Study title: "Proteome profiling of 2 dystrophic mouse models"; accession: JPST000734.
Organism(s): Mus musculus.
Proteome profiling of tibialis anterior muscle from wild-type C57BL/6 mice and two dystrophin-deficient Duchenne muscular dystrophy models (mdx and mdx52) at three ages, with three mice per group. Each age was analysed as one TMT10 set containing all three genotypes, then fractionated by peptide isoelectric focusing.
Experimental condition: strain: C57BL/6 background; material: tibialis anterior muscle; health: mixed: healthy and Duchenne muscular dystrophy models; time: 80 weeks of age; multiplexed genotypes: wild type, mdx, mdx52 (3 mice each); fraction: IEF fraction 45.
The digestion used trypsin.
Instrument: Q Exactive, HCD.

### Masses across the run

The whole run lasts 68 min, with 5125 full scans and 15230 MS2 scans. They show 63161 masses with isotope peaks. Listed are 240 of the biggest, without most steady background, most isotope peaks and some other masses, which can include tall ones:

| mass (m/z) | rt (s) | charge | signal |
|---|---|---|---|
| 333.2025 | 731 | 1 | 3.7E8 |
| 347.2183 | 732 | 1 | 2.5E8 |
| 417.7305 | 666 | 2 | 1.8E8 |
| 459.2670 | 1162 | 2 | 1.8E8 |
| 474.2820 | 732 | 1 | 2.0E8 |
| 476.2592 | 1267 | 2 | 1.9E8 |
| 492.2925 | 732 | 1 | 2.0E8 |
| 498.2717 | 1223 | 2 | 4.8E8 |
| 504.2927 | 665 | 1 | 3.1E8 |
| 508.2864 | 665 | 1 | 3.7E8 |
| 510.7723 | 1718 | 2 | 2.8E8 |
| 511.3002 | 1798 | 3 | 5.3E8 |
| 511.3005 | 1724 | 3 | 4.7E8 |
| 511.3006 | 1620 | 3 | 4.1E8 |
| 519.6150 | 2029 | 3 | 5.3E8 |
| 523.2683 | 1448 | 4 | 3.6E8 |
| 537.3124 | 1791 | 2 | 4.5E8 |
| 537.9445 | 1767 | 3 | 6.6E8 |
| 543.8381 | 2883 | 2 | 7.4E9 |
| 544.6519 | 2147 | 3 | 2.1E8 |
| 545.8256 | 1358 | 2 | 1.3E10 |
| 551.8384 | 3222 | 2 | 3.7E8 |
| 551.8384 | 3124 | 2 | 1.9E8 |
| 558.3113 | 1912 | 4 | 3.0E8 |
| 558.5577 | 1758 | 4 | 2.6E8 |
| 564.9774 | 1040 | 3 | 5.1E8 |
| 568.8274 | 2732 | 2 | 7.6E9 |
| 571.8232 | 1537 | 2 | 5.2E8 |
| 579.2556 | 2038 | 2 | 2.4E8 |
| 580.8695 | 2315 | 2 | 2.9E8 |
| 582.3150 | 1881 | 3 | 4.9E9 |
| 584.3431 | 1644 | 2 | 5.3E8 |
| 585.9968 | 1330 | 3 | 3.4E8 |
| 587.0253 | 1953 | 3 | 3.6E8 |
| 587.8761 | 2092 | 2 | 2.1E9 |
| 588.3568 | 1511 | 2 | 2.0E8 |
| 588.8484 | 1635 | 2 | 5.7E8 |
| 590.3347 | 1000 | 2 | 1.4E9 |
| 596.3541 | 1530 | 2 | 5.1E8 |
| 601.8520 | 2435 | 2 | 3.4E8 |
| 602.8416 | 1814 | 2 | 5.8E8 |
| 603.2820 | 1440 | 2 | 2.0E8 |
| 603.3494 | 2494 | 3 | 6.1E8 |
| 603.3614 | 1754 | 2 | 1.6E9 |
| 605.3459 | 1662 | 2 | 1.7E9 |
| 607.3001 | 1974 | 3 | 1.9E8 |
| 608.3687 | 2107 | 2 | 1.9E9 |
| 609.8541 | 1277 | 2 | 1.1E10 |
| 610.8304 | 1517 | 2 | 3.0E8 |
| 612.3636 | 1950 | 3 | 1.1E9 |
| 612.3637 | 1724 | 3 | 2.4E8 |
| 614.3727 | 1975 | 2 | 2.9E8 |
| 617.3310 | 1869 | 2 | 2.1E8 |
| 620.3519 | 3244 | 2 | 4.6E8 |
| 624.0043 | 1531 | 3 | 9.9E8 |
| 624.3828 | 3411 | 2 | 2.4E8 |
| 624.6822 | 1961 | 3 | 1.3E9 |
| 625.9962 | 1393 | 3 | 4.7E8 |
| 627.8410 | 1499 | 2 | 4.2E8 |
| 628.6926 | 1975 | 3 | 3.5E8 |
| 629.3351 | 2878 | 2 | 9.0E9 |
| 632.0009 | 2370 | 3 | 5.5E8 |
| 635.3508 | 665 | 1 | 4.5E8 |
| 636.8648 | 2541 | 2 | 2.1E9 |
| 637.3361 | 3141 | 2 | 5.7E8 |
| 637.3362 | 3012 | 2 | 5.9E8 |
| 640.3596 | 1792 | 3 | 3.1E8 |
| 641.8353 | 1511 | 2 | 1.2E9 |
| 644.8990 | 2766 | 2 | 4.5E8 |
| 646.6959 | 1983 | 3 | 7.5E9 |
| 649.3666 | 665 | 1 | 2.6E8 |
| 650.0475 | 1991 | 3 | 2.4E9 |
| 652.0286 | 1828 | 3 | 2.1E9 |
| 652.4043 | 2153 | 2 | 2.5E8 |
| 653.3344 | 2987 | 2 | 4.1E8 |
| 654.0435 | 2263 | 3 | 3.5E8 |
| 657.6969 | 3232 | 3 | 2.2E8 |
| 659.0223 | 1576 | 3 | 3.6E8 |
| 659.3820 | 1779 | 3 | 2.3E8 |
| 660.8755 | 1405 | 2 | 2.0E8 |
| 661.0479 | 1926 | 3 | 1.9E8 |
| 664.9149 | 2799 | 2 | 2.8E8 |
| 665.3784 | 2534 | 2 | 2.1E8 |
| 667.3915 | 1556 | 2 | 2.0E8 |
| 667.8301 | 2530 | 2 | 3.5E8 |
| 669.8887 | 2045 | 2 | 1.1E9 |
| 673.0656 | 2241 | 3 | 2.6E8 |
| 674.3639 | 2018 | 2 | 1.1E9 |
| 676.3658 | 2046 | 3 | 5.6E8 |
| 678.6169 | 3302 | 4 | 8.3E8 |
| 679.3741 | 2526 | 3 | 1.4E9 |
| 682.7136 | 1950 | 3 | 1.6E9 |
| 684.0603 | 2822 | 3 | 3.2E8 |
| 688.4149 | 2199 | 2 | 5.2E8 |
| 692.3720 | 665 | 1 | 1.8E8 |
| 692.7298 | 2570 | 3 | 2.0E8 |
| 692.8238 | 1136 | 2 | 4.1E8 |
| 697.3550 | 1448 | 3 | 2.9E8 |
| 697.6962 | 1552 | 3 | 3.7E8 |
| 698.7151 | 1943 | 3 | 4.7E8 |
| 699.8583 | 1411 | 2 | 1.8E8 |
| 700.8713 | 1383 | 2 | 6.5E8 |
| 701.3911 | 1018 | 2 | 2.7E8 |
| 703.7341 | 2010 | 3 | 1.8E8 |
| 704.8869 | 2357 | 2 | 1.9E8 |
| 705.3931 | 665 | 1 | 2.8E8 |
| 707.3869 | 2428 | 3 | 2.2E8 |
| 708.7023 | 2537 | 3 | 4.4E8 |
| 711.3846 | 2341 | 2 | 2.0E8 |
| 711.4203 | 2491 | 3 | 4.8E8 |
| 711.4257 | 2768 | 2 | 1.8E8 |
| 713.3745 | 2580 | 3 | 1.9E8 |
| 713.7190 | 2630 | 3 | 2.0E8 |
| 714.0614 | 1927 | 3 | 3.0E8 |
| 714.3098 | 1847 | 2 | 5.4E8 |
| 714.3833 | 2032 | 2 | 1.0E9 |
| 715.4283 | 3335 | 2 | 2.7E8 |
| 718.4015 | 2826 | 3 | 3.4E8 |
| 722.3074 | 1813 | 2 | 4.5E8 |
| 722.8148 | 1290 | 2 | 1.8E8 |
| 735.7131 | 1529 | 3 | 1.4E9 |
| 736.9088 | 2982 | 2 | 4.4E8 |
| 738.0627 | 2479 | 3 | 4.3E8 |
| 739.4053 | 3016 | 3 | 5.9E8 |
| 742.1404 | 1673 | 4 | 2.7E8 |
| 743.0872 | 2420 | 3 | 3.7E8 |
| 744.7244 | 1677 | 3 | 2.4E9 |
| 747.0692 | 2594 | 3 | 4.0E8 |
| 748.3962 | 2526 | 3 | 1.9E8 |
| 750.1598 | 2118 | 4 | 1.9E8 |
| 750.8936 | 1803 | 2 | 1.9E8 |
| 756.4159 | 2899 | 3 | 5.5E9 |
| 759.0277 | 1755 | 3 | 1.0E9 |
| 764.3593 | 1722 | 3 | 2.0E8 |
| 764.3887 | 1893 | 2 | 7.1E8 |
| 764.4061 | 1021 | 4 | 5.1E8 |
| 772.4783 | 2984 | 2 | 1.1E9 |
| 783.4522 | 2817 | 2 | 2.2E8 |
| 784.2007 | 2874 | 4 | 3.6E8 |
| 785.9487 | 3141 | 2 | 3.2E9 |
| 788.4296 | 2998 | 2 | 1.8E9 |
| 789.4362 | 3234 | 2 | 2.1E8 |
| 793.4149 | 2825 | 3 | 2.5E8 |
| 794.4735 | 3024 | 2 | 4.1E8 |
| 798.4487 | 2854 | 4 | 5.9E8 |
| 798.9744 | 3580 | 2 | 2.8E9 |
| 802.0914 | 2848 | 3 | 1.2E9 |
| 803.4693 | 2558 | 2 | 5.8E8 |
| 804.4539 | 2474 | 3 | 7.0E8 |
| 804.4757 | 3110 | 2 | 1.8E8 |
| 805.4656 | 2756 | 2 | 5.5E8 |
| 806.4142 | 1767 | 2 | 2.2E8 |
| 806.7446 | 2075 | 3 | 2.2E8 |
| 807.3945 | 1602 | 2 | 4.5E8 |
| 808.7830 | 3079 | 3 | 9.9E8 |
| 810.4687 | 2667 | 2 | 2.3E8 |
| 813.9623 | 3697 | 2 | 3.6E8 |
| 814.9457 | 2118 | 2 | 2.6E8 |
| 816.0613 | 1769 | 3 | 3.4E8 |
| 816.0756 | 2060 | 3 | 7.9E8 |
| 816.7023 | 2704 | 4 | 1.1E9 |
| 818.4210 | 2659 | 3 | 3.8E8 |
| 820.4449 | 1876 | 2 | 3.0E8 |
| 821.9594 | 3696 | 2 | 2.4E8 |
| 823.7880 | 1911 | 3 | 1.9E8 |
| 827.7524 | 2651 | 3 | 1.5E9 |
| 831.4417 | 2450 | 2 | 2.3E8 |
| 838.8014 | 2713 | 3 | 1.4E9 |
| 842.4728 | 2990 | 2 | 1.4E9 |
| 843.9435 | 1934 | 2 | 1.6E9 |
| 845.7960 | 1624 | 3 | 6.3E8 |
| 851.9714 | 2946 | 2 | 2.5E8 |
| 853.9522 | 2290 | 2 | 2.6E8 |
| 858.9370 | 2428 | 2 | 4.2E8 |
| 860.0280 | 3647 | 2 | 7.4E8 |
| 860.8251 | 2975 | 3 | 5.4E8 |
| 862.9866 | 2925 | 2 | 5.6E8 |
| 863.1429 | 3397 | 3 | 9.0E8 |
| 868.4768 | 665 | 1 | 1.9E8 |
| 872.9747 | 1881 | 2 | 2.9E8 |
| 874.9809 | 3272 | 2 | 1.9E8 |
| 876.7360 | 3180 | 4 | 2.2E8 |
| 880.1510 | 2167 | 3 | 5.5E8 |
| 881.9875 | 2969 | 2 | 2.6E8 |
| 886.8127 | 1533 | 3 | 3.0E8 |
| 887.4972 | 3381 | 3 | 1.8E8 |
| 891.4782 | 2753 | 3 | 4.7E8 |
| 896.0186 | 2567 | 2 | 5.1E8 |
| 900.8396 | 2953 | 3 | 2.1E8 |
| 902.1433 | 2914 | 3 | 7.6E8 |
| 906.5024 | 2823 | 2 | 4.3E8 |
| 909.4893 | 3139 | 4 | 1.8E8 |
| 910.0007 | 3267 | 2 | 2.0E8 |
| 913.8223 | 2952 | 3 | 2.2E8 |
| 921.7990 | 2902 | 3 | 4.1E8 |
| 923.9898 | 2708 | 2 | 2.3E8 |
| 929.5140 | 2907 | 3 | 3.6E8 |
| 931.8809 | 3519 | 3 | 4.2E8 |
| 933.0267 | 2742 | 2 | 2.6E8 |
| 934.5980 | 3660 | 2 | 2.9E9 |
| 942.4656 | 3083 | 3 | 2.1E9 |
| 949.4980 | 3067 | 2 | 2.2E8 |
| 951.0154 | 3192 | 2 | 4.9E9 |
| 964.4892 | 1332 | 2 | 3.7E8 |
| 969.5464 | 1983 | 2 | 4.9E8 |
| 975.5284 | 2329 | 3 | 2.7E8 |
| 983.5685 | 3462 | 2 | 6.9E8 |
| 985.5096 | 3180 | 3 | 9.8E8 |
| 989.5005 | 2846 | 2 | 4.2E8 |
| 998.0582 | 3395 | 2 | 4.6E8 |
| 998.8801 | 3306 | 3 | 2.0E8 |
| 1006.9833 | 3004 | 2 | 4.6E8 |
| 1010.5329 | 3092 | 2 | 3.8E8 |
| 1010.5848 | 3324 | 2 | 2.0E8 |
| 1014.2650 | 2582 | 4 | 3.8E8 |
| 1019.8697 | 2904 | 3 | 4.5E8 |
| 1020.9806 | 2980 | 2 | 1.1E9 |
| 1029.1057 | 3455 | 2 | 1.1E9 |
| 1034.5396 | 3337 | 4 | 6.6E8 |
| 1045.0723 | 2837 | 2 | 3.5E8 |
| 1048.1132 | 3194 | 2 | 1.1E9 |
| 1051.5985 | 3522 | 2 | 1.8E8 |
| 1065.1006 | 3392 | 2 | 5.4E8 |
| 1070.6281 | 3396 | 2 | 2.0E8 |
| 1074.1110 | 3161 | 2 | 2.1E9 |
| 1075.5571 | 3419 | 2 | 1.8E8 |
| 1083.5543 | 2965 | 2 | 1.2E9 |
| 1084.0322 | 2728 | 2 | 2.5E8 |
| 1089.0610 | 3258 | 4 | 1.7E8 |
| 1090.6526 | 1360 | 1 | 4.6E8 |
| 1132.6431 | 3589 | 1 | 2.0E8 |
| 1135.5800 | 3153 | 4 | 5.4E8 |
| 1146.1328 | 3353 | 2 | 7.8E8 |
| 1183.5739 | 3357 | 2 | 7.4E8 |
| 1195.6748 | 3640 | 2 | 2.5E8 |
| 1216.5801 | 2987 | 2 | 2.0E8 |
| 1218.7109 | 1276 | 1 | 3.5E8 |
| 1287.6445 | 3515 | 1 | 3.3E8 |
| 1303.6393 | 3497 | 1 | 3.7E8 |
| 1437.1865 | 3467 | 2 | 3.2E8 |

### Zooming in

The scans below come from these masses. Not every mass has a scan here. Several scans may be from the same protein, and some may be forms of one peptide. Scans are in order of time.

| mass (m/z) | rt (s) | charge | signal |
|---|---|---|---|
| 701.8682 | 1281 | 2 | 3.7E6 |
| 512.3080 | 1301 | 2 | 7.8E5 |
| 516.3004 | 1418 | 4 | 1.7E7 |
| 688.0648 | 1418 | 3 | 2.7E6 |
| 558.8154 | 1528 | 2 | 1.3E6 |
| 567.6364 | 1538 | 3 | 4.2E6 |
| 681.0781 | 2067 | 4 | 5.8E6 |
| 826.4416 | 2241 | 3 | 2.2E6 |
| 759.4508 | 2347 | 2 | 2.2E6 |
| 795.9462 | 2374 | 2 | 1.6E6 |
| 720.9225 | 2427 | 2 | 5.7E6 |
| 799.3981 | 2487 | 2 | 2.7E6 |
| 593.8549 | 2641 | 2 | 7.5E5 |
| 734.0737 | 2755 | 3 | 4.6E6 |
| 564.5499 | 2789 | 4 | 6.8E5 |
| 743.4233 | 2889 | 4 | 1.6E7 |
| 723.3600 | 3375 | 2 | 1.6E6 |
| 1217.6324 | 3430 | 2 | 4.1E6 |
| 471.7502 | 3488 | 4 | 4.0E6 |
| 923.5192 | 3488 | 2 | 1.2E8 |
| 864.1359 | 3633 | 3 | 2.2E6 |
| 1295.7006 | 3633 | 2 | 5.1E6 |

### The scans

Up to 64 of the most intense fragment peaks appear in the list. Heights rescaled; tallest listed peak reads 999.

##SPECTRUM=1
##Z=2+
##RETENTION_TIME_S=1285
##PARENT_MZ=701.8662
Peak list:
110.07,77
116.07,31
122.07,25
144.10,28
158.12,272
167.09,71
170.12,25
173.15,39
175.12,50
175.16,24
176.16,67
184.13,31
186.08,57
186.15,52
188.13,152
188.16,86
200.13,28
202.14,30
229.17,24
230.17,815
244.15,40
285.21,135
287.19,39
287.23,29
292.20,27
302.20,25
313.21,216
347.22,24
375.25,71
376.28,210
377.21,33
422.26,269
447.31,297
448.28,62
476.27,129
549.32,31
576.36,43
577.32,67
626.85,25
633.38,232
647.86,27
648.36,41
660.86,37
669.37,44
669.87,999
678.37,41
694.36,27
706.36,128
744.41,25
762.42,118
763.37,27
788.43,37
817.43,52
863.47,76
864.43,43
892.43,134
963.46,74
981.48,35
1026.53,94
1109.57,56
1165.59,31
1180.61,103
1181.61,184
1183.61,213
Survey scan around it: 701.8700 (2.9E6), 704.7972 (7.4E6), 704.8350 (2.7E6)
Best hit: [TMT6plex]-M[Oxidation]YTEGEAK[TMT6plex] (90%)
What each peak is: 230.17 is whole tag | 376.28 is y(1) | 377.21 is b(1) | 447.31 is y(2) | 476.27 is b(2)-CH4SO | 576.36 is y(3) | 577.32 is b(3)-CH4SO | 633.38 is y(4) | 669.87 is parent-CH4SO^2+ | 706.36 is b(4)-CH4SO | 744.41 is y(5)-H2O | 762.42 is y(5) | 863.47 is y(6) | 892.43 is b(6)-CH4SO | 963.46 is b(7)-CH4SO | 1026.53 is y(7)

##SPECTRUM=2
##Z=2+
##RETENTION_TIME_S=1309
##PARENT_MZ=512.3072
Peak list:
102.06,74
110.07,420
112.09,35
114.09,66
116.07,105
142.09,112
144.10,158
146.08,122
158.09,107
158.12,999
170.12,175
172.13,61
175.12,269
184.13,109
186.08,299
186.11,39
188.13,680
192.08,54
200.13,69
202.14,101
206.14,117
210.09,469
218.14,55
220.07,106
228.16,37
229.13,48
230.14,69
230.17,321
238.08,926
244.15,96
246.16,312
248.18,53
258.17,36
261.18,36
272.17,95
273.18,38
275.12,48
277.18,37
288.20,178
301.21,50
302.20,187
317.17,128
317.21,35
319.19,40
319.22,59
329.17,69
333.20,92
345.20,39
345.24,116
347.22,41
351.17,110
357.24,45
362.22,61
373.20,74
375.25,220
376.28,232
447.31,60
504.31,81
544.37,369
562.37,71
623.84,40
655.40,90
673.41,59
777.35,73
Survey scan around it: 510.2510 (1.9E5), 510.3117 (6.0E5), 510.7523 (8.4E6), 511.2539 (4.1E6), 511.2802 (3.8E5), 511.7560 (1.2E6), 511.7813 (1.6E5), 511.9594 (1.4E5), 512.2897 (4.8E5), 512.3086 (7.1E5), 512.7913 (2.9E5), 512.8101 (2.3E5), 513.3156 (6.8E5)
Best hit: unassigned

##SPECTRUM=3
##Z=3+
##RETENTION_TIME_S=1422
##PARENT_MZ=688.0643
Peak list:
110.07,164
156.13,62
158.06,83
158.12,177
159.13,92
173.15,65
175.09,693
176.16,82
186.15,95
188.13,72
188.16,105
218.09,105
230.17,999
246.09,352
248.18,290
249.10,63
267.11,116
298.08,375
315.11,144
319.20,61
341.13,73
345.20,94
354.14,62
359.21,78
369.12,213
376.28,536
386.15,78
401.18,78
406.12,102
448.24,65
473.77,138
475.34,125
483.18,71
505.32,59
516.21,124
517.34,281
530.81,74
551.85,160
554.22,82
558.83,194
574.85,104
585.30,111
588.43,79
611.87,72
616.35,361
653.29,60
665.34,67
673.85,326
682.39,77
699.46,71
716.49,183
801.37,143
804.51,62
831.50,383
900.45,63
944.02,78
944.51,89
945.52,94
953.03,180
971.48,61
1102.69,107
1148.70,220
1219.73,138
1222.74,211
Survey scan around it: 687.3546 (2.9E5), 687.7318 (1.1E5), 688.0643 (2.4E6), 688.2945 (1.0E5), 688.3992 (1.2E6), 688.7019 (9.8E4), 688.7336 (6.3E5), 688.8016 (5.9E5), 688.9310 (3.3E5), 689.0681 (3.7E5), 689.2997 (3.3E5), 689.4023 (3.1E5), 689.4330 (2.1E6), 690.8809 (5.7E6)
Best hit: [TMT6plex]-EK[TMT6plex]DDREDQLVK[TMT6plex] (99%)
What each peak is: 230.17 is whole tag | 359.21 is b(1) | 376.28 is y(1) | 401.18 is int. DRE | 473.77 is b(4)^2+ | 475.34 is y(2) | 516.21 is int. DDRE | 558.83 is y(7)^2+ | 588.43 is y(3) | 665.34 is b(7)-NH3^2+ | 673.85 is b(7)^2+ | 682.39 is parent-NH3^3+ | 699.46 is y(4)-NH3 | 716.49 is y(4) | 831.50 is b(3)

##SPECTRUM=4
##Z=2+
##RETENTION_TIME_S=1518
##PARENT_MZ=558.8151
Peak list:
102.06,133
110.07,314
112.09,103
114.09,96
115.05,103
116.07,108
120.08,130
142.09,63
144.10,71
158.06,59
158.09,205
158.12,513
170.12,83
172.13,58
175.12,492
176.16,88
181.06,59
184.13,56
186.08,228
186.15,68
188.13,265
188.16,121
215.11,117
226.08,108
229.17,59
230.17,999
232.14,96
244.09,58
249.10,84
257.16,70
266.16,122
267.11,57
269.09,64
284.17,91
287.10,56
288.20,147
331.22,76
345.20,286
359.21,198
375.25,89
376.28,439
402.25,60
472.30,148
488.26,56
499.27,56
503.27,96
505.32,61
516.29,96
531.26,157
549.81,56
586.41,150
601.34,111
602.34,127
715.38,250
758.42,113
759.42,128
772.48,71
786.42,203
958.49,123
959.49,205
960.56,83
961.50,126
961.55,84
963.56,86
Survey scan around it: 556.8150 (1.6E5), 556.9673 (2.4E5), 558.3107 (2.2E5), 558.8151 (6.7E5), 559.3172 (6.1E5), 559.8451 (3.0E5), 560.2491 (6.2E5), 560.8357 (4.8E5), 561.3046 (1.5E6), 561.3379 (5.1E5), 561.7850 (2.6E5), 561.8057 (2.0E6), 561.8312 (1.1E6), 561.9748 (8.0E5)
Best hit: [TMT6plex]-ELENAVGR (99%)
What each peak is: 102.06 is immonium E | 112.09 is immonium R-NH3 | 158.09 is y(1)-NH3 | 175.12 is y(1) | 215.11 is y(2)-NH3 | 230.17 is whole tag | 232.14 is y(2) | 331.22 is a(1) | 359.21 is b(1) | 402.25 is y(4) | 472.30 is b(2) | 499.27 is y(5)-NH3 | 516.29 is y(5) | 549.81 is parent-H2O^2+ | 601.34 is b(3) | 715.38 is b(4) | 758.42 is y(7) | 786.42 is b(5)

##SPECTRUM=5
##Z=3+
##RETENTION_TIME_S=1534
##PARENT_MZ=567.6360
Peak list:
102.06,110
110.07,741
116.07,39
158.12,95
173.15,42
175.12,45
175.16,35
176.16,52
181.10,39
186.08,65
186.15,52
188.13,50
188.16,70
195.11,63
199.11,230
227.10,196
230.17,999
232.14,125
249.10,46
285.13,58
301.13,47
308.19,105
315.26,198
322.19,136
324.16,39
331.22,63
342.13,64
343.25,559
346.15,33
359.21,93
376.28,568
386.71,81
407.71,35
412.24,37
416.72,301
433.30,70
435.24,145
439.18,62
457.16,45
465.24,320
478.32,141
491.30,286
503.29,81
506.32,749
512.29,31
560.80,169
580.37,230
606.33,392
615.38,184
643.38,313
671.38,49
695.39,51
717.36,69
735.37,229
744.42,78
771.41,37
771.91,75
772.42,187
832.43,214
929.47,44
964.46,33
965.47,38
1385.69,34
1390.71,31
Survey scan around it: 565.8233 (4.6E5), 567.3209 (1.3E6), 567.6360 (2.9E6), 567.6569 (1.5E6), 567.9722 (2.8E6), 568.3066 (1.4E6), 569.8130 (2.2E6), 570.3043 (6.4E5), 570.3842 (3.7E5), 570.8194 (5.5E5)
Best hit: no confident match

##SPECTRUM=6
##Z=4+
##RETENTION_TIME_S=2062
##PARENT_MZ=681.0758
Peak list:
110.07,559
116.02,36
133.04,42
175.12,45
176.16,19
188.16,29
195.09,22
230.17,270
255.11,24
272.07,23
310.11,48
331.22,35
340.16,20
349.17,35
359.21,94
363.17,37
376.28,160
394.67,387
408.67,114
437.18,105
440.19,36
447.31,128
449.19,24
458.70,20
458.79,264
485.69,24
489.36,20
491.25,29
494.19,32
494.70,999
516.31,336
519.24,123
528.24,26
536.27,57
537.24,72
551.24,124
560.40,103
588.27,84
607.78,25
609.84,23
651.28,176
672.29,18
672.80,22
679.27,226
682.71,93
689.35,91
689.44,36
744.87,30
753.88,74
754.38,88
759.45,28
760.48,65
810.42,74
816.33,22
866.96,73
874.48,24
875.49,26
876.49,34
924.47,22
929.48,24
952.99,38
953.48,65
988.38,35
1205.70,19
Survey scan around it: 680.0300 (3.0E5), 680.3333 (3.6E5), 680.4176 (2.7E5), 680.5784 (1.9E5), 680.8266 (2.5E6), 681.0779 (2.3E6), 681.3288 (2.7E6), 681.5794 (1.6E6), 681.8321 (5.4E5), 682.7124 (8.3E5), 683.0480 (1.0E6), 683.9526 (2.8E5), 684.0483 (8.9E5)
Best hit: unknown

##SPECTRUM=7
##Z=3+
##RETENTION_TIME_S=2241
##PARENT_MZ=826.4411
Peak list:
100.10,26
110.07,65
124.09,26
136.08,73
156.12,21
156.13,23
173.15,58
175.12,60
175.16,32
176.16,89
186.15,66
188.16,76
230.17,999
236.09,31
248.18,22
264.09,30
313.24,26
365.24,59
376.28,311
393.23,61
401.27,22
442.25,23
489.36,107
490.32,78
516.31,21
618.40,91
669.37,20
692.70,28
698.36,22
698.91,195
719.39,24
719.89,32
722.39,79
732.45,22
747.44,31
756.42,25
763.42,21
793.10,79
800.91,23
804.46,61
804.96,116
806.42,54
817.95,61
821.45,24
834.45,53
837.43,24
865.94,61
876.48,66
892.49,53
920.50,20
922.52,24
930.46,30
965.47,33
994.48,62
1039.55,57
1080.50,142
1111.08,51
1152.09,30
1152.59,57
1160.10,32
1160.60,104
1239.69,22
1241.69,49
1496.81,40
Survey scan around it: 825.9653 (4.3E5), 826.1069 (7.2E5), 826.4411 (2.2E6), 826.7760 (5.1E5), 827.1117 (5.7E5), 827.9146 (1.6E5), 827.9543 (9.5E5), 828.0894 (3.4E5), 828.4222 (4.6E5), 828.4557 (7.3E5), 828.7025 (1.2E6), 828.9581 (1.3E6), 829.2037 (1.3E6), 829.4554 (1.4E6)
Best hit: [TMT6plex]-YSEK[Succinyl]EDK[TMT6plex]YEEEIK[TMT6plex] (80%)
What each peak is: 136.08 is immonium Y | 230.17 is whole tag | 365.24 is a(1) | 376.28 is y(1) | 393.23 is b(1) | 489.36 is y(2) | 618.40 is y(3) | 698.91 is y(7)^2+ | 719.89 is b(7)^2+ | 747.44 is y(4) | 756.42 is y(8)^2+ | 837.43 is b(4) | 865.94 is b(9)^2+ | 876.48 is y(5) | 930.46 is b(10)^2+ | 1039.55 is y(6)

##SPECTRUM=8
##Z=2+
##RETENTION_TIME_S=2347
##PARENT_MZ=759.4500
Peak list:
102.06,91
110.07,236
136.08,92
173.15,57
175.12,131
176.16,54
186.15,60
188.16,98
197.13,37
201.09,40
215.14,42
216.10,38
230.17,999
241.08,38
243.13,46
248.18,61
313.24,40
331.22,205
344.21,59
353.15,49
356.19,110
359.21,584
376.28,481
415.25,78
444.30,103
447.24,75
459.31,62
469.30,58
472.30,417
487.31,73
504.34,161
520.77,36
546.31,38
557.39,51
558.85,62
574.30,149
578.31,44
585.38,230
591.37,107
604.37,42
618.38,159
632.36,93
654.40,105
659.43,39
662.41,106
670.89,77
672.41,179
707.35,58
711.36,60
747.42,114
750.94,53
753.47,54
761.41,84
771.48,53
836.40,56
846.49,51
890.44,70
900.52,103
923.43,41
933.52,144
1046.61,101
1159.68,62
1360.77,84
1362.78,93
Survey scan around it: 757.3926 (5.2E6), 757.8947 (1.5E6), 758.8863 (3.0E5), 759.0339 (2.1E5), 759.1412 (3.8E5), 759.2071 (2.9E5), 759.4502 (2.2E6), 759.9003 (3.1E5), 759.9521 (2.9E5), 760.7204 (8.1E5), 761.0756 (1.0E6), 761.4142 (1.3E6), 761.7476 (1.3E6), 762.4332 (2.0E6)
Best hit: [TMT6plex]-ELLSVENQK[TMT6plex] (99%)
What each peak is: 102.06 is immonium E | 230.17 is whole tag | 331.22 is a(1) | 359.21 is b(1) | 376.28 is y(1) | 444.30 is a(2) | 472.30 is b(2) | 487.31 is y(2)-NH3 | 504.34 is y(2) | 557.39 is a(3) | 585.38 is b(3) | 618.38 is y(3) | 654.40 is b(4)-H2O | 672.41 is b(4) | 747.42 is y(4) | 750.94 is parent-NH3^2+ | 753.47 is b(5)-H2O | 771.48 is b(5) | 846.49 is y(5) | 900.52 is b(6) | 933.52 is y(6) | 1046.61 is y(7) | 1159.68 is y(8)

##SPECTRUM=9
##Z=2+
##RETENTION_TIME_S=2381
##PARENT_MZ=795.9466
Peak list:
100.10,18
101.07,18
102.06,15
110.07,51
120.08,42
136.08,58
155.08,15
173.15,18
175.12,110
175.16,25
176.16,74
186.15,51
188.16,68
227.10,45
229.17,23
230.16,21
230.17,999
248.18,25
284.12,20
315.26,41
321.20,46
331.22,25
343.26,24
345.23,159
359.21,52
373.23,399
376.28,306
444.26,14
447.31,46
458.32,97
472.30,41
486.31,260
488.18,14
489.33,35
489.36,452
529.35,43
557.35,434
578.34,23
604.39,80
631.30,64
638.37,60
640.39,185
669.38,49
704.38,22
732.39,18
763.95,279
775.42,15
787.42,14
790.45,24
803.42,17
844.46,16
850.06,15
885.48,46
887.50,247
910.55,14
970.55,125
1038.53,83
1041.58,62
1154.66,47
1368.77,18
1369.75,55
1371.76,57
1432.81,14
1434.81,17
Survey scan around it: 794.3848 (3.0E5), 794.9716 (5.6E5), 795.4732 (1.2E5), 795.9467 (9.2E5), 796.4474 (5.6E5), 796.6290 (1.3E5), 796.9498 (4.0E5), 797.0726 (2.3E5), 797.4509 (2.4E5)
Best hit: [TMT6plex]-E[Methyl]LAM[Oxidation]PGEDLK[TMT6plex] (90%)
What each peak is: 102.06 is immonium E | 155.08 is int. PG | 230.17 is whole tag | 284.12 is int. PGE | 345.23 is a(1) | 373.23 is b(1) | 376.28 is y(1) | 444.26 is y(6)^2+ | 458.32 is a(2) | 486.31 is b(2) | 489.36 is y(2) | 529.35 is a(3) | 557.35 is b(3) | 604.39 is y(3) | 640.39 is b(4)-CH4SO | 704.38 is b(4) | 763.95 is parent-CH4SO^2+ | 790.45 is y(5) | 887.50 is y(6) | 970.55 is y(7)-CH4SO | 1038.53 is b(8)-CH4SO | 1041.58 is y(8)-CH4SO | 1154.66 is y(9)-CH4SO

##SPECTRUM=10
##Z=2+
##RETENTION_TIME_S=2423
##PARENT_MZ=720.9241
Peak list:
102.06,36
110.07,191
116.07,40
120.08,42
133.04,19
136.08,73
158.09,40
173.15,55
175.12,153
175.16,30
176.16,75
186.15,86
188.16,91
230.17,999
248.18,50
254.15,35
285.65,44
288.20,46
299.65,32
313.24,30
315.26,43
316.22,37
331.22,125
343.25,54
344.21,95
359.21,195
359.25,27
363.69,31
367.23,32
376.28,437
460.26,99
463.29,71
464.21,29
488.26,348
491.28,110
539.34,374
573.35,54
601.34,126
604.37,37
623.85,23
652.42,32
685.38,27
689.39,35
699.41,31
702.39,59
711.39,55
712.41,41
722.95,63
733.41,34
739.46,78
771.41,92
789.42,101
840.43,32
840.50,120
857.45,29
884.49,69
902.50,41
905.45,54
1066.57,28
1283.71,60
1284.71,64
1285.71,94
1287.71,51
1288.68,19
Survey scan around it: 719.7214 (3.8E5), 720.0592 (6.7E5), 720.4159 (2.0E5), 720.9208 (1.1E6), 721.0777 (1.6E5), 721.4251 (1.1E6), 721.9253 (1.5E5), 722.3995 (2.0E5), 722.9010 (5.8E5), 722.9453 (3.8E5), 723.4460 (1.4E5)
Best hit: [TMT6plex]-EEITSIYK[TMT6plex] (99%)
What each peak is: 102.06 is immonium E | 136.08 is immonium Y | 230.17 is whole tag | 331.22 is a(1) | 359.21 is b(1) | 359.25 is y(1)-NH3 | 376.28 is y(1) | 460.26 is a(2) | 488.26 is b(2) | 539.34 is y(2) | 573.35 is a(3) | 601.34 is b(3) | 652.42 is y(3) | 702.39 is b(4) | 712.41 is parent-NH3^2+ | 739.46 is y(4) | 771.41 is b(5)-H2O | 789.42 is b(5) | 840.50 is y(5) | 884.49 is b(6)-H2O | 902.50 is b(6)

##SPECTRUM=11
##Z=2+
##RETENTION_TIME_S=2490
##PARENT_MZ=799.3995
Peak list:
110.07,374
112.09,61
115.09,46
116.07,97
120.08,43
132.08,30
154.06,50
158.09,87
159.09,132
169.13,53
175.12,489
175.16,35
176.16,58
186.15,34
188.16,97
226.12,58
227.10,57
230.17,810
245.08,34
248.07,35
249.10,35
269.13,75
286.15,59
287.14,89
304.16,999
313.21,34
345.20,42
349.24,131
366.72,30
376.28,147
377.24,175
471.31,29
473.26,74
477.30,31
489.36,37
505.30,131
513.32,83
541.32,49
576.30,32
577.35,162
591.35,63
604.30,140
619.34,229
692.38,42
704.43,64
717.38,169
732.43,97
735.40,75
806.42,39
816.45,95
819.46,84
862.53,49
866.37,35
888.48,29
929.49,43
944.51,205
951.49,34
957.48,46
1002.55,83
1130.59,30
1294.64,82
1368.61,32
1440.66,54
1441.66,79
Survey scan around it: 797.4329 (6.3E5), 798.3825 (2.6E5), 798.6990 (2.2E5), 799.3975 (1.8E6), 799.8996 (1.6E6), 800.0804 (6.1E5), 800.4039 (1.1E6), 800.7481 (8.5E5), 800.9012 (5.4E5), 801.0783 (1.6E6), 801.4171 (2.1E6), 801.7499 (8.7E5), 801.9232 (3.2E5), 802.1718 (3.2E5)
Best hit: [TMT6plex]-FQNLSC[Carbamidomethyl]SLDER (99%)
What each peak is: 112.09 is immonium R-NH3 | 120.08 is immonium F | 158.09 is y(1)-NH3 | 175.12 is y(1) | 230.17 is whole tag | 245.08 is int. DE | 248.07 is int. SC[Carbamidomethyl] | 286.15 is y(2)-H2O | 287.14 is y(2)-NH3 | 304.16 is y(2) | 349.24 is a(1) | 377.24 is b(1) | 477.30 is a(2) | 505.30 is b(2) | 591.35 is a(3) | 619.34 is b(3) | 704.43 is a(4) | 732.43 is b(4) | 819.46 is b(5) | 866.37 is y(7) | 1294.64 is b(9)
Likely co-fragmented peptide: [TMT6plex]-DQMLVQWHEPVNDGGSK[TMT6plex]/3 at m/z 800.08, with 376.28 is y(1) | 473.26 is b(2) | 577.35 is y(4) | 604.30 is b(3) | 692.38 is y(5) | 717.38 is b(4) | 806.42 is y(6) | 816.45 is b(5) | 944.51 is b(6) | 1002.55 is y(8) | 1130.59 is b(7)

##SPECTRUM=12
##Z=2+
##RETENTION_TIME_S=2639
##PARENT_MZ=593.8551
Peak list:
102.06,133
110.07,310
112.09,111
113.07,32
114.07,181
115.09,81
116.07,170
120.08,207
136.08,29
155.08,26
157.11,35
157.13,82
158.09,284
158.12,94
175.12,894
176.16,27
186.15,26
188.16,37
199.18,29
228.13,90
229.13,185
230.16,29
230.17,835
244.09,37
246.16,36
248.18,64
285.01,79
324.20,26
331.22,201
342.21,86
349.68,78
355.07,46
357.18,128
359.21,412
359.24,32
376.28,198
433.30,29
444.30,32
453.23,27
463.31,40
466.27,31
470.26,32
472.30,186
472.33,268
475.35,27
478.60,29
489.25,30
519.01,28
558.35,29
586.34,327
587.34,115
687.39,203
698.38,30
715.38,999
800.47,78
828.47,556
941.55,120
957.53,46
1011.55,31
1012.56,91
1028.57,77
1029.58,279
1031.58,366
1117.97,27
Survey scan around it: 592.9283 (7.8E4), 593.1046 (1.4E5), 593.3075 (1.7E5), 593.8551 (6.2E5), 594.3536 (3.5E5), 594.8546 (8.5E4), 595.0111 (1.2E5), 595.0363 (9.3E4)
Best hit: [TMT6plex]-ELNELLAR (99%)
What each peak is: 102.06 is immonium E | 112.09 is immonium R-NH3 | 157.11 is y(1)-H2O | 158.09 is y(1)-NH3 | 175.12 is y(1) | 228.13 is int. LN | 229.13 is y(2)-NH3 | 230.17 is whole tag | 244.09 is int. NE | 246.16 is y(2) | 331.22 is a(1) | 342.21 is y(3)-NH3 | 357.18 is int. LNE | 359.21 is b(1) | 359.24 is y(3) | 444.30 is a(2) | 470.26 is int. LNEL | 472.30 is b(2) | 472.33 is y(4) | 558.35 is a(3) | 586.34 is b(3) | 687.39 is a(4) | 715.38 is b(4) | 800.47 is a(5) | 828.47 is b(5) | 941.55 is b(6)

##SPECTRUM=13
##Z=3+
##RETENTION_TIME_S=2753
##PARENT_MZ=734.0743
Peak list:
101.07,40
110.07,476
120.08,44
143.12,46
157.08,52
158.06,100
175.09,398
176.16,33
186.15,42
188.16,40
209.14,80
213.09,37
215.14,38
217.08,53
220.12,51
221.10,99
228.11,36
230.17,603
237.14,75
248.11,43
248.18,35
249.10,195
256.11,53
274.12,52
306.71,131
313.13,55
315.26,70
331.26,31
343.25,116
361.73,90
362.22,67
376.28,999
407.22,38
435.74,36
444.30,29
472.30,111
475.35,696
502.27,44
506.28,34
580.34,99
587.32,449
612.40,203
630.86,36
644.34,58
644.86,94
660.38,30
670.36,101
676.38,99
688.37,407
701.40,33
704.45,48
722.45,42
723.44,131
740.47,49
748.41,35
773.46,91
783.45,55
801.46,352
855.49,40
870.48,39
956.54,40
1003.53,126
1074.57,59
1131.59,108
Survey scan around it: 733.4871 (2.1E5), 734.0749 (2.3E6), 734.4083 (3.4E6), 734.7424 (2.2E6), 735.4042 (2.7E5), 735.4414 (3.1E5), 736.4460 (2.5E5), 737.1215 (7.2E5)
Best hit: [TMT6plex]-LEDTLW[Oxidation]AGLTDQHVK[TMT6plex] (90%)
What each peak is: 101.07 is immonium Q | 110.07 is immonium H | 209.14 is int. HV-CO | 215.14 is int. TL | 217.08 is int. DT | 230.17 is whole tag | 237.14 is int. HV | 274.12 is int. W[Oxidation]A | 306.71 is y(3)^2+ | 315.26 is a(1) | 343.25 is b(1) | 362.22 is y(4)-NH3^2+ | 376.28 is y(1) | 444.30 is a(2) | 472.30 is b(2) | 475.35 is y(2) | 587.32 is b(3) | 612.40 is y(3) | 660.38 is a(4) | 670.36 is b(4)-H2O | 688.37 is b(4) | 722.45 is y(4)-H2O | 723.44 is y(4)-NH3 | 740.47 is y(4) | 748.41 is y(11)-NH3^2+ | 773.46 is a(5) | 783.45 is b(5)-H2O | 801.46 is b(5) | 855.49 is y(5) | 956.54 is y(6) | 1003.53 is b(6) | 1074.57 is b(7) | 1131.59 is b(8)

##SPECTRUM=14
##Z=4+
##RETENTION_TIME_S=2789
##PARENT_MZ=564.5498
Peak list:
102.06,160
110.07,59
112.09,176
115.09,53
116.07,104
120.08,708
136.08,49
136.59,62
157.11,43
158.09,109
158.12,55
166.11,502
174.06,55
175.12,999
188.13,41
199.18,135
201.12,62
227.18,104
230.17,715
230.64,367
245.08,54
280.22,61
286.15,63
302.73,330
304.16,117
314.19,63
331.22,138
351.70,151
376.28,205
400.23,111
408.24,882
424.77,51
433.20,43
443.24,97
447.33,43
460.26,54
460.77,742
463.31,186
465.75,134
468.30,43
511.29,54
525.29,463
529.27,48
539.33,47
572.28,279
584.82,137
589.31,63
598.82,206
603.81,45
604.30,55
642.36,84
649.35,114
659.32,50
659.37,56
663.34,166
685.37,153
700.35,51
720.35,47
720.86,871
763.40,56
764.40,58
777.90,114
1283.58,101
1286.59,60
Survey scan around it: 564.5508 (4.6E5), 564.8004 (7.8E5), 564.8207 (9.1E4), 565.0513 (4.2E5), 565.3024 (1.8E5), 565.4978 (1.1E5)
Best hit: [TMT6plex]-K[TMT6plex]W[Dioxidation]DEFEDLLEERR (90%)
What each peak is: 102.06 is immonium E | 112.09 is immonium R-NH3 | 120.08 is immonium F | 157.11 is y(1)-H2O | 158.09 is y(1)-NH3 | 166.11 is y(2)^2+ | 175.12 is y(1) | 199.18 is int. LL-CO | 227.18 is int. LL | 230.17 is whole tag | 230.64 is y(3)^2+ | 245.08 is int. DE | 286.15 is y(4)-H2O^2+ | 314.19 is y(2)-NH3 | 331.22 is y(2) | 351.70 is y(5)^2+ | 408.24 is y(6)^2+ | 443.24 is y(3)-NH3 | 460.26 is y(3) | 460.77 is b(3)^2+ | 465.75 is y(7)^2+ | 525.29 is b(4)^2+ | 572.28 is y(4)-NH3 | 589.31 is y(4) | 598.82 is b(5)^2+ | 603.81 is y(9)^2+ | 659.32 is y(10)-H2O^2+ | 663.34 is b(6)^2+ | 685.37 is y(5)-NH3 | 720.86 is b(7)^2+

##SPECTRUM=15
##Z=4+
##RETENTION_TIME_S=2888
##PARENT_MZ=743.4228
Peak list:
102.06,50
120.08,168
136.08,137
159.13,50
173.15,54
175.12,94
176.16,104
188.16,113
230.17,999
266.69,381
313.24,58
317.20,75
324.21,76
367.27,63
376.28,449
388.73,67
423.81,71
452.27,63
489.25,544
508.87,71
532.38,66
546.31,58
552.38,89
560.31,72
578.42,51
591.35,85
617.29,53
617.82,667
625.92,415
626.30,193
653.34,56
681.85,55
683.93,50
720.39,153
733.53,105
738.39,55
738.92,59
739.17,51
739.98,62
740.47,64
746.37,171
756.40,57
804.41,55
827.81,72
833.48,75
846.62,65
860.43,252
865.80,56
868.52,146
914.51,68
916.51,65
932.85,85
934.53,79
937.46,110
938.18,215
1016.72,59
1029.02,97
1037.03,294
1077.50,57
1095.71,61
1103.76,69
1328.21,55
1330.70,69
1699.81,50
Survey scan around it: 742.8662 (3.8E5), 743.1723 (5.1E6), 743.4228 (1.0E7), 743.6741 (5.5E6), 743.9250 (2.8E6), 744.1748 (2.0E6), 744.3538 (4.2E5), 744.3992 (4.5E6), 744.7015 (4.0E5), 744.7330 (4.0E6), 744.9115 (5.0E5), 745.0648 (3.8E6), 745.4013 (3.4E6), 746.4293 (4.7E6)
Best hit: [TMT6plex]-SGDGK[TMT6plex]SEDAGELDFSGLLK[TMT6plex]K[TMT6plex] selected as M+1 (99%)
What each peak is: 102.06 is immonium E | 120.08 is immonium F | 230.17 is whole tag | 317.20 is b(1) | 367.27 is y(2)^2+ | 376.28 is y(1) | 423.81 is y(3)^2+ | 452.27 is b(5)^2+ | 489.25 is b(3) | 508.87 is y(5)^2+ | 552.38 is y(6)^2+ | 560.31 is b(7)^2+ | 617.82 is b(8)^2+ | 625.92 is y(7)^2+ | 653.34 is b(9)^2+ | 681.85 is b(10)^2+ | 733.53 is y(2) | 738.92 is parent-NH3^4+ | 739.17 is parent-NH3^4+ M+1 | 739.98 is y(9)^2+ | 740.47 is y(9)^2+ M+1 | 746.37 is b(11)^2+ | 827.81 is y(17)^3+ | 846.62 is y(3) | 860.43 is b(13)^2+ | 868.52 is y(12)^2+ | 1016.72 is y(5) | 1103.76 is y(6)

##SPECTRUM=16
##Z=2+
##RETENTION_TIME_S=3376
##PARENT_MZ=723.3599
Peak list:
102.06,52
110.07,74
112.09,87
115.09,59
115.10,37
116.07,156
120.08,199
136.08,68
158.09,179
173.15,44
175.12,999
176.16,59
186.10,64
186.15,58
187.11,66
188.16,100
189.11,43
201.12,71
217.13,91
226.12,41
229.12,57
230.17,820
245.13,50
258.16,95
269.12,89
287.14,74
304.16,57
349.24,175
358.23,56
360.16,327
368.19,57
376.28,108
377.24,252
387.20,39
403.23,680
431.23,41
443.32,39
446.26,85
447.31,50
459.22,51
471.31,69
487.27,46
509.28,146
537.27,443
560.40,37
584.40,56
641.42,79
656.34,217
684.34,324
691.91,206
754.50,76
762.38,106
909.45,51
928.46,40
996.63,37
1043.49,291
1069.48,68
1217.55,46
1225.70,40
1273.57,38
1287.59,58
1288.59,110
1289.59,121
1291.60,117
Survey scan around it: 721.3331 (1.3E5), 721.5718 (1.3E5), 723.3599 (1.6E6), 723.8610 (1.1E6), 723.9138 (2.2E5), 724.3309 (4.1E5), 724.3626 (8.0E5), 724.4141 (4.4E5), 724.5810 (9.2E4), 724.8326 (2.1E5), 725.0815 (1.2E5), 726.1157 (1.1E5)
Best hit: [TMT6plex]-FC[Carbamidomethyl]FPFDVER (99%)
What each peak is: 102.06 is immonium E | 112.09 is immonium R-NH3 | 120.08 is immonium F | 158.09 is y(1)-NH3 | 175.12 is y(1) | 201.12 is int. VE-CO | 217.13 is int. FP-CO | 229.12 is int. VE | 230.17 is whole tag | 245.13 is int. FP | 287.14 is y(2)-NH3 | 304.16 is y(2) | 349.24 is a(1) | 360.16 is int. PFD | 377.24 is b(1) | 403.23 is y(3) | 459.22 is int. PFDV | 509.28 is a(2) | 537.27 is b(2) | 656.34 is a(3) | 684.34 is b(3) | 762.38 is y(6) | 909.45 is y(7) | 928.46 is b(5) | 1043.49 is b(6) | 1069.48 is y(8)
Likely co-fragmented peptide: [TMT6plex]-AGLLGLLEEM[Oxidation]R/2 at m/z 723.92, with 358.23 is b(2) | 471.31 is b(3) | 584.40 is b(4) | 641.42 is b(5) | 754.50 is b(6) | 996.63 is b(8)

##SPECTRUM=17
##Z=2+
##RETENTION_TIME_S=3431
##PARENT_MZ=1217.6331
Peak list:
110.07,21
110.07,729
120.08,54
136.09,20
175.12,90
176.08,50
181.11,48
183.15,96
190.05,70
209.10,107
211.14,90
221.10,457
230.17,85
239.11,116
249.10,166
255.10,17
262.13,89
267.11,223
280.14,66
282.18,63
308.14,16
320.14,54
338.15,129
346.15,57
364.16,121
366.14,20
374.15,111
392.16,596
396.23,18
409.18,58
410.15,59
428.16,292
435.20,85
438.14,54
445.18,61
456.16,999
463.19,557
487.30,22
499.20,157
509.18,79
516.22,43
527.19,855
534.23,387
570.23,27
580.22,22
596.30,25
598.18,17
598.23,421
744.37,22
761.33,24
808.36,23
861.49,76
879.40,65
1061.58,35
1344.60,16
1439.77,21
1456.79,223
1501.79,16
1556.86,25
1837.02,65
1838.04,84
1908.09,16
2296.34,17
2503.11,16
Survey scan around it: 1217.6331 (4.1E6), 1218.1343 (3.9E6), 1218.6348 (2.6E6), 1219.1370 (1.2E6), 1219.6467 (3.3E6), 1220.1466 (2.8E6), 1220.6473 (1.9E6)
Best hit: [Acetyl]-M[Oxidation]EHAAPLAVPLGQAEVFQALQR (99%)
What each peak is: 110.07 is immonium H | 120.08 is immonium F | 175.12 is y(1) | 181.11 is int. HA-CO | 183.15 is int. PL-CO | 190.05 is b(1) | 209.10 is int. HA | 211.14 is int. PL | 239.11 is int. EH-CO | 249.10 is int. EH-H2O | 255.10 is b(2)-CH4SO | 267.11 is int. EH | 280.14 is int. HAA | 282.18 is int. APL | 320.14 is int. EHA-H2O | 338.15 is int. EHA | 392.16 is b(3)-CH4SO | 396.23 is int. PLGQ | 409.18 is int. EHAA | 428.16 is a(3) | 438.14 is b(3)-H2O | 456.16 is b(3) | 463.19 is b(4)-CH4SO | 487.30 is y(4) | 499.20 is a(4) | 509.18 is b(4)-H2O | 527.19 is b(4) | 534.23 is b(5)-CH4SO | 570.23 is a(5) | 580.22 is b(5)-H2O | 596.30 is int. PLGQAE | 598.23 is b(5) | 744.37 is b(7)-CH4SO | 808.36 is b(7) | 861.49 is y(7) | 879.40 is b(8) | 1061.58 is y(9) | 1439.77 is y(13)-NH3 | 1456.79 is y(13) | 1837.02 is y(17) | 1908.09 is y(18)

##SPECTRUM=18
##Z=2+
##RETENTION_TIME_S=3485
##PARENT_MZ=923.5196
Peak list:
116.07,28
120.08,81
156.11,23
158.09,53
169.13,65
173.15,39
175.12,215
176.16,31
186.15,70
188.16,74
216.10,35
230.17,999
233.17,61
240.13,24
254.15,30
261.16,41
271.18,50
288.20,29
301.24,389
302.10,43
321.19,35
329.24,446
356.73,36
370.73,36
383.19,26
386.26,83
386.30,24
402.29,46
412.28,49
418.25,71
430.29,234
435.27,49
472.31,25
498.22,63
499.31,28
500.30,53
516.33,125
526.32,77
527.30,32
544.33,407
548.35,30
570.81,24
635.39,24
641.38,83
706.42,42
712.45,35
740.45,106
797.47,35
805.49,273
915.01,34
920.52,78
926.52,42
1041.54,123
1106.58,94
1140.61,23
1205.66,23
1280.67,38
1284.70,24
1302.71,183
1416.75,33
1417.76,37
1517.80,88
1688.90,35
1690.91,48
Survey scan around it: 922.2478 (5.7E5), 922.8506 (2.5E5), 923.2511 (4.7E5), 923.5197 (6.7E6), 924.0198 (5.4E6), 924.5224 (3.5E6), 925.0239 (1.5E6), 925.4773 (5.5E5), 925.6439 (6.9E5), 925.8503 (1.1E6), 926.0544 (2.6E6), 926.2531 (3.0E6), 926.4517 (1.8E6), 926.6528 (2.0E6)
Best hit: [TMT6plex]-VTNPVGEDVASIFLR (99%)
What each peak is: 120.08 is immonium F | 158.09 is y(1)-NH3 | 175.12 is y(1) | 216.10 is int. TN | 230.17 is whole tag | 233.17 is int. IF-CO | 254.15 is int. PVG | 261.16 is int. IF | 271.18 is y(2)-NH3 | 288.20 is y(2) | 301.24 is a(1) | 302.10 is int. GED | 329.24 is b(1) | 383.19 is int. PVGE | 402.29 is a(2) | 412.28 is b(2)-H2O | 418.25 is y(3)-NH3 | 430.29 is b(2) | 435.27 is y(3) | 498.22 is int. PVGED | 516.33 is a(3) | 526.32 is b(3)-H2O | 527.30 is b(3)-NH3 | 544.33 is b(3) | 548.35 is y(4) | 635.39 is y(5) | 641.38 is b(4) | 706.42 is y(6) | 712.45 is a(5) | 740.45 is b(5) | 797.47 is b(6) | 805.49 is y(7) | 915.01 is parent-NH3^2+ | 920.52 is y(8) | 926.52 is b(7) | 1041.54 is b(8) | 1106.58 is y(10) | 1140.61 is b(9) | 1205.66 is y(11) | 1280.67 is b(11)-H2O | 1284.70 is y(12)-H2O | 1302.71 is y(12) | 1416.75 is y(13) | 1417.76 is y(13) M+1 | 1517.80 is y(14)

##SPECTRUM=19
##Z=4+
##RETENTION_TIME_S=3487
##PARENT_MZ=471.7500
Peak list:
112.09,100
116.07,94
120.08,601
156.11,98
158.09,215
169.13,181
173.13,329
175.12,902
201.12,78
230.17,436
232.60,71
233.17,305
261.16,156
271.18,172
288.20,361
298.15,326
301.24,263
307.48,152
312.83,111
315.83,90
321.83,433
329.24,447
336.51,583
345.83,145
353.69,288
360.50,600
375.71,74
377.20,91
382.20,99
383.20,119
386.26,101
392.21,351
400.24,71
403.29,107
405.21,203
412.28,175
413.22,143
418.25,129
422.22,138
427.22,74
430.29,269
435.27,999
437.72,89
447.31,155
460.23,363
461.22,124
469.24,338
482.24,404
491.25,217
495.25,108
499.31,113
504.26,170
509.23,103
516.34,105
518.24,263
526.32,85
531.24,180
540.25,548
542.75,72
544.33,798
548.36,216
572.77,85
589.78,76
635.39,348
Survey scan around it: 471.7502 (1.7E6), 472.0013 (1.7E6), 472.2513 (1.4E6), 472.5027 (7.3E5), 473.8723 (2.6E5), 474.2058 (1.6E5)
Against scan 18, this peptide measures about 37.95 Da heavier. Recurring here: scan 18's b(1), b(2), b(3), y(1), y(2), y(3), y(4) and y(5).
Best hit: [TMT6plex]-VTNPVGEDVASIFLR with a calcium ion in place of two protons (+37.947 Da); the site is not settled (90%)
What each peak is: 112.09 is immonium R-NH3 | 120.08 is immonium F | 158.09 is y(1)-NH3 | 175.12 is y(1) | 230.17 is whole tag | 271.18 is y(2)-NH3 | 288.20 is y(2) | 301.24 is a(1) | 329.24 is b(1) | 412.28 is b(2)-H2O | 418.25 is y(3)-NH3 | 430.29 is b(2) | 435.27 is y(3) | 516.34 is a(3) | 526.32 is b(3)-H2O | 544.33 is b(3) | 548.36 is y(4) | 572.77 is y(10)^2+ | 635.39 is y(5)

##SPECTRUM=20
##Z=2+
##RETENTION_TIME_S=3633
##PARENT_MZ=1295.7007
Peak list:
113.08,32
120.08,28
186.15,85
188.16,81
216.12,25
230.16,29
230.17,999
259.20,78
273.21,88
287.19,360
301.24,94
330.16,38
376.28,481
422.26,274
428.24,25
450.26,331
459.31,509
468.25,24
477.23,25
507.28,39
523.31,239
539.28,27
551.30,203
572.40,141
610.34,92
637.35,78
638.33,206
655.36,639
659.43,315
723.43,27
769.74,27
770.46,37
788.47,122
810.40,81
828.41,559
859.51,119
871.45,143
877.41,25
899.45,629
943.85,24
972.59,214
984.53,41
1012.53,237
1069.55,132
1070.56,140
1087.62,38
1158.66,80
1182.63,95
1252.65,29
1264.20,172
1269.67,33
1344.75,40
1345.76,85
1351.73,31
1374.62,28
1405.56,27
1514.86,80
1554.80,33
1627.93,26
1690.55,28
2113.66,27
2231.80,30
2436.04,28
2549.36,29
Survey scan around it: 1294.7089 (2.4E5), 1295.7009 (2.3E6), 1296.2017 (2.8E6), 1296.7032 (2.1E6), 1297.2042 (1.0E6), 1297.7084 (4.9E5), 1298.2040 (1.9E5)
Best hit: [TMT6plex]-GYTSW[Trp->Kynurenin]AIGLSVADLAESIM[Oxidation]K[TMT6plex] (90%)
What each peak is: 230.17 is whole tag | 259.20 is a(1) | 287.19 is b(1) | 376.28 is y(1) | 422.26 is a(2) | 450.26 is b(2) | 459.31 is y(2)-CH4SO | 523.31 is y(2) | 551.30 is b(3) | 572.40 is y(3)-CH4SO | 610.34 is a(4) | 638.33 is b(4) | 659.43 is y(4)-CH4SO | 723.43 is y(4) | 788.47 is y(5)-CH4SO | 810.40 is b(5)-H2O | 828.41 is b(5) | 859.51 is y(6)-CH4SO | 871.45 is a(6) | 899.45 is b(6) | 972.59 is y(7)-CH4SO | 984.53 is a(7) | 1012.53 is b(7) | 1069.55 is b(8) | 1070.56 is b(8) M+1 | 1087.62 is y(8)-CH4SO | 1158.66 is y(9)-CH4SO | 1182.63 is b(9) | 1269.67 is b(10) | 1344.75 is y(11)-CH4SO | 1514.86 is y(13)-CH4SO | 1554.80 is b(13)

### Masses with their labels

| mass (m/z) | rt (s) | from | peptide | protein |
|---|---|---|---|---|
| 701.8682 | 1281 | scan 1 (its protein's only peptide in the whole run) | [TMT6plex]-M[Oxidation]YTEGEAK[TMT6plex] | Acyp2 (rests on one peptide) |
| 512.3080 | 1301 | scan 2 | unknown | - |
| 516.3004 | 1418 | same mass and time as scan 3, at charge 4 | [TMT6plex]-EK[TMT6plex]DDREDQLVK[TMT6plex] | Clip1 |
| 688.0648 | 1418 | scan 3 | [TMT6plex]-EK[TMT6plex]DDREDQLVK[TMT6plex] | Clip1 |
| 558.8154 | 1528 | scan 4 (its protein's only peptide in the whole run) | [TMT6plex]-ELENAVGR | Syne1 (rests on one peptide) |
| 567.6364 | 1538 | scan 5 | unknown | - |
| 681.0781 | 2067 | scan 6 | unknown | - |
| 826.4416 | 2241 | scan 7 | [TMT6plex]-YSEK[Succinyl]EDK[TMT6plex]YEEEIK[TMT6plex] (uncertain) | Tpm4, if the peptide is right |
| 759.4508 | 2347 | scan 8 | [TMT6plex]-ELLSVENQK[TMT6plex] | Clip1 |
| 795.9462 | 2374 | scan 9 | [TMT6plex]-E[Methyl]LAM[Oxidation]PGEDLK[TMT6plex] | Tufm |
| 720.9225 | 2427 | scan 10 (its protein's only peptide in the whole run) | [TMT6plex]-EEITSIYK[TMT6plex] | Pgap1 (rests on one peptide) |
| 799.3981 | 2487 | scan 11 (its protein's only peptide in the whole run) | [TMT6plex]-FQNLSC[Carbamidomethyl]SLDER | Macf1 (rests on one peptide) |
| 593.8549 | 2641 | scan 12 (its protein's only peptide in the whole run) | [TMT6plex]-ELNELLAR | Ccdc57 (rests on one peptide) |
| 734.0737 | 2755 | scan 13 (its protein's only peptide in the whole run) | [TMT6plex]-LEDTLW[Oxidation]AGLTDQHVK[TMT6plex] | Acaa2 (rests on one peptide) |
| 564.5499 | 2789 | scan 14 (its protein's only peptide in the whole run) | [TMT6plex]-K[TMT6plex]W[Dioxidation]DEFEDLLEERR | Gnpat (rests on one peptide) |
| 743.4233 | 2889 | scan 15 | [TMT6plex]-SGDGK[TMT6plex]SEDAGELDFSGLLK[TMT6plex]K[TMT6plex] selected as M+1 | Mybpc2 |
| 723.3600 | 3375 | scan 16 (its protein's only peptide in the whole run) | [TMT6plex]-FC[Carbamidomethyl]FPFDVER | Dennd1b (rests on one peptide) |
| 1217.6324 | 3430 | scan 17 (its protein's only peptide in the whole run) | [Acetyl]-M[Oxidation]EHAAPLAVPLGQAEVFQALQR | Thoc6 (rests on one peptide) |
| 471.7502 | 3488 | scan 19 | [TMT6plex]-VTNPVGEDVASIFLR with a calcium ion in place of two protons (+37.947 Da) (unlocalised) | Mybpc2 |
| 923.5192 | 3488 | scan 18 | [TMT6plex]-VTNPVGEDVASIFLR | Mybpc2 |
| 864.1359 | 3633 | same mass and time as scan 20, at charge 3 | [TMT6plex]-GYTSW[Trp->Kynurenin]AIGLSVADLAESIM[Oxidation]K[TMT6plex] | Ldha |
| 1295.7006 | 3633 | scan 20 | [TMT6plex]-GYTSW[Trp->Kynurenin]AIGLSVADLAESIM[Oxidation]K[TMT6plex] | Ldha |

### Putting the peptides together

- Scans 3 and 8: 2 peptides of CAP-Gly domain-containing linker protein 1 (Clip1, Q922J3). These scans cover residues 864-874 and 1095-1103 of its 1391 residues.
- Scans 15, 18 and 19: 2 peptides of Myosin-binding protein C, fast-type (Mybpc2, Q5XKE0). These scans cover residues 167-186 and 615-629 of its 1136 residues.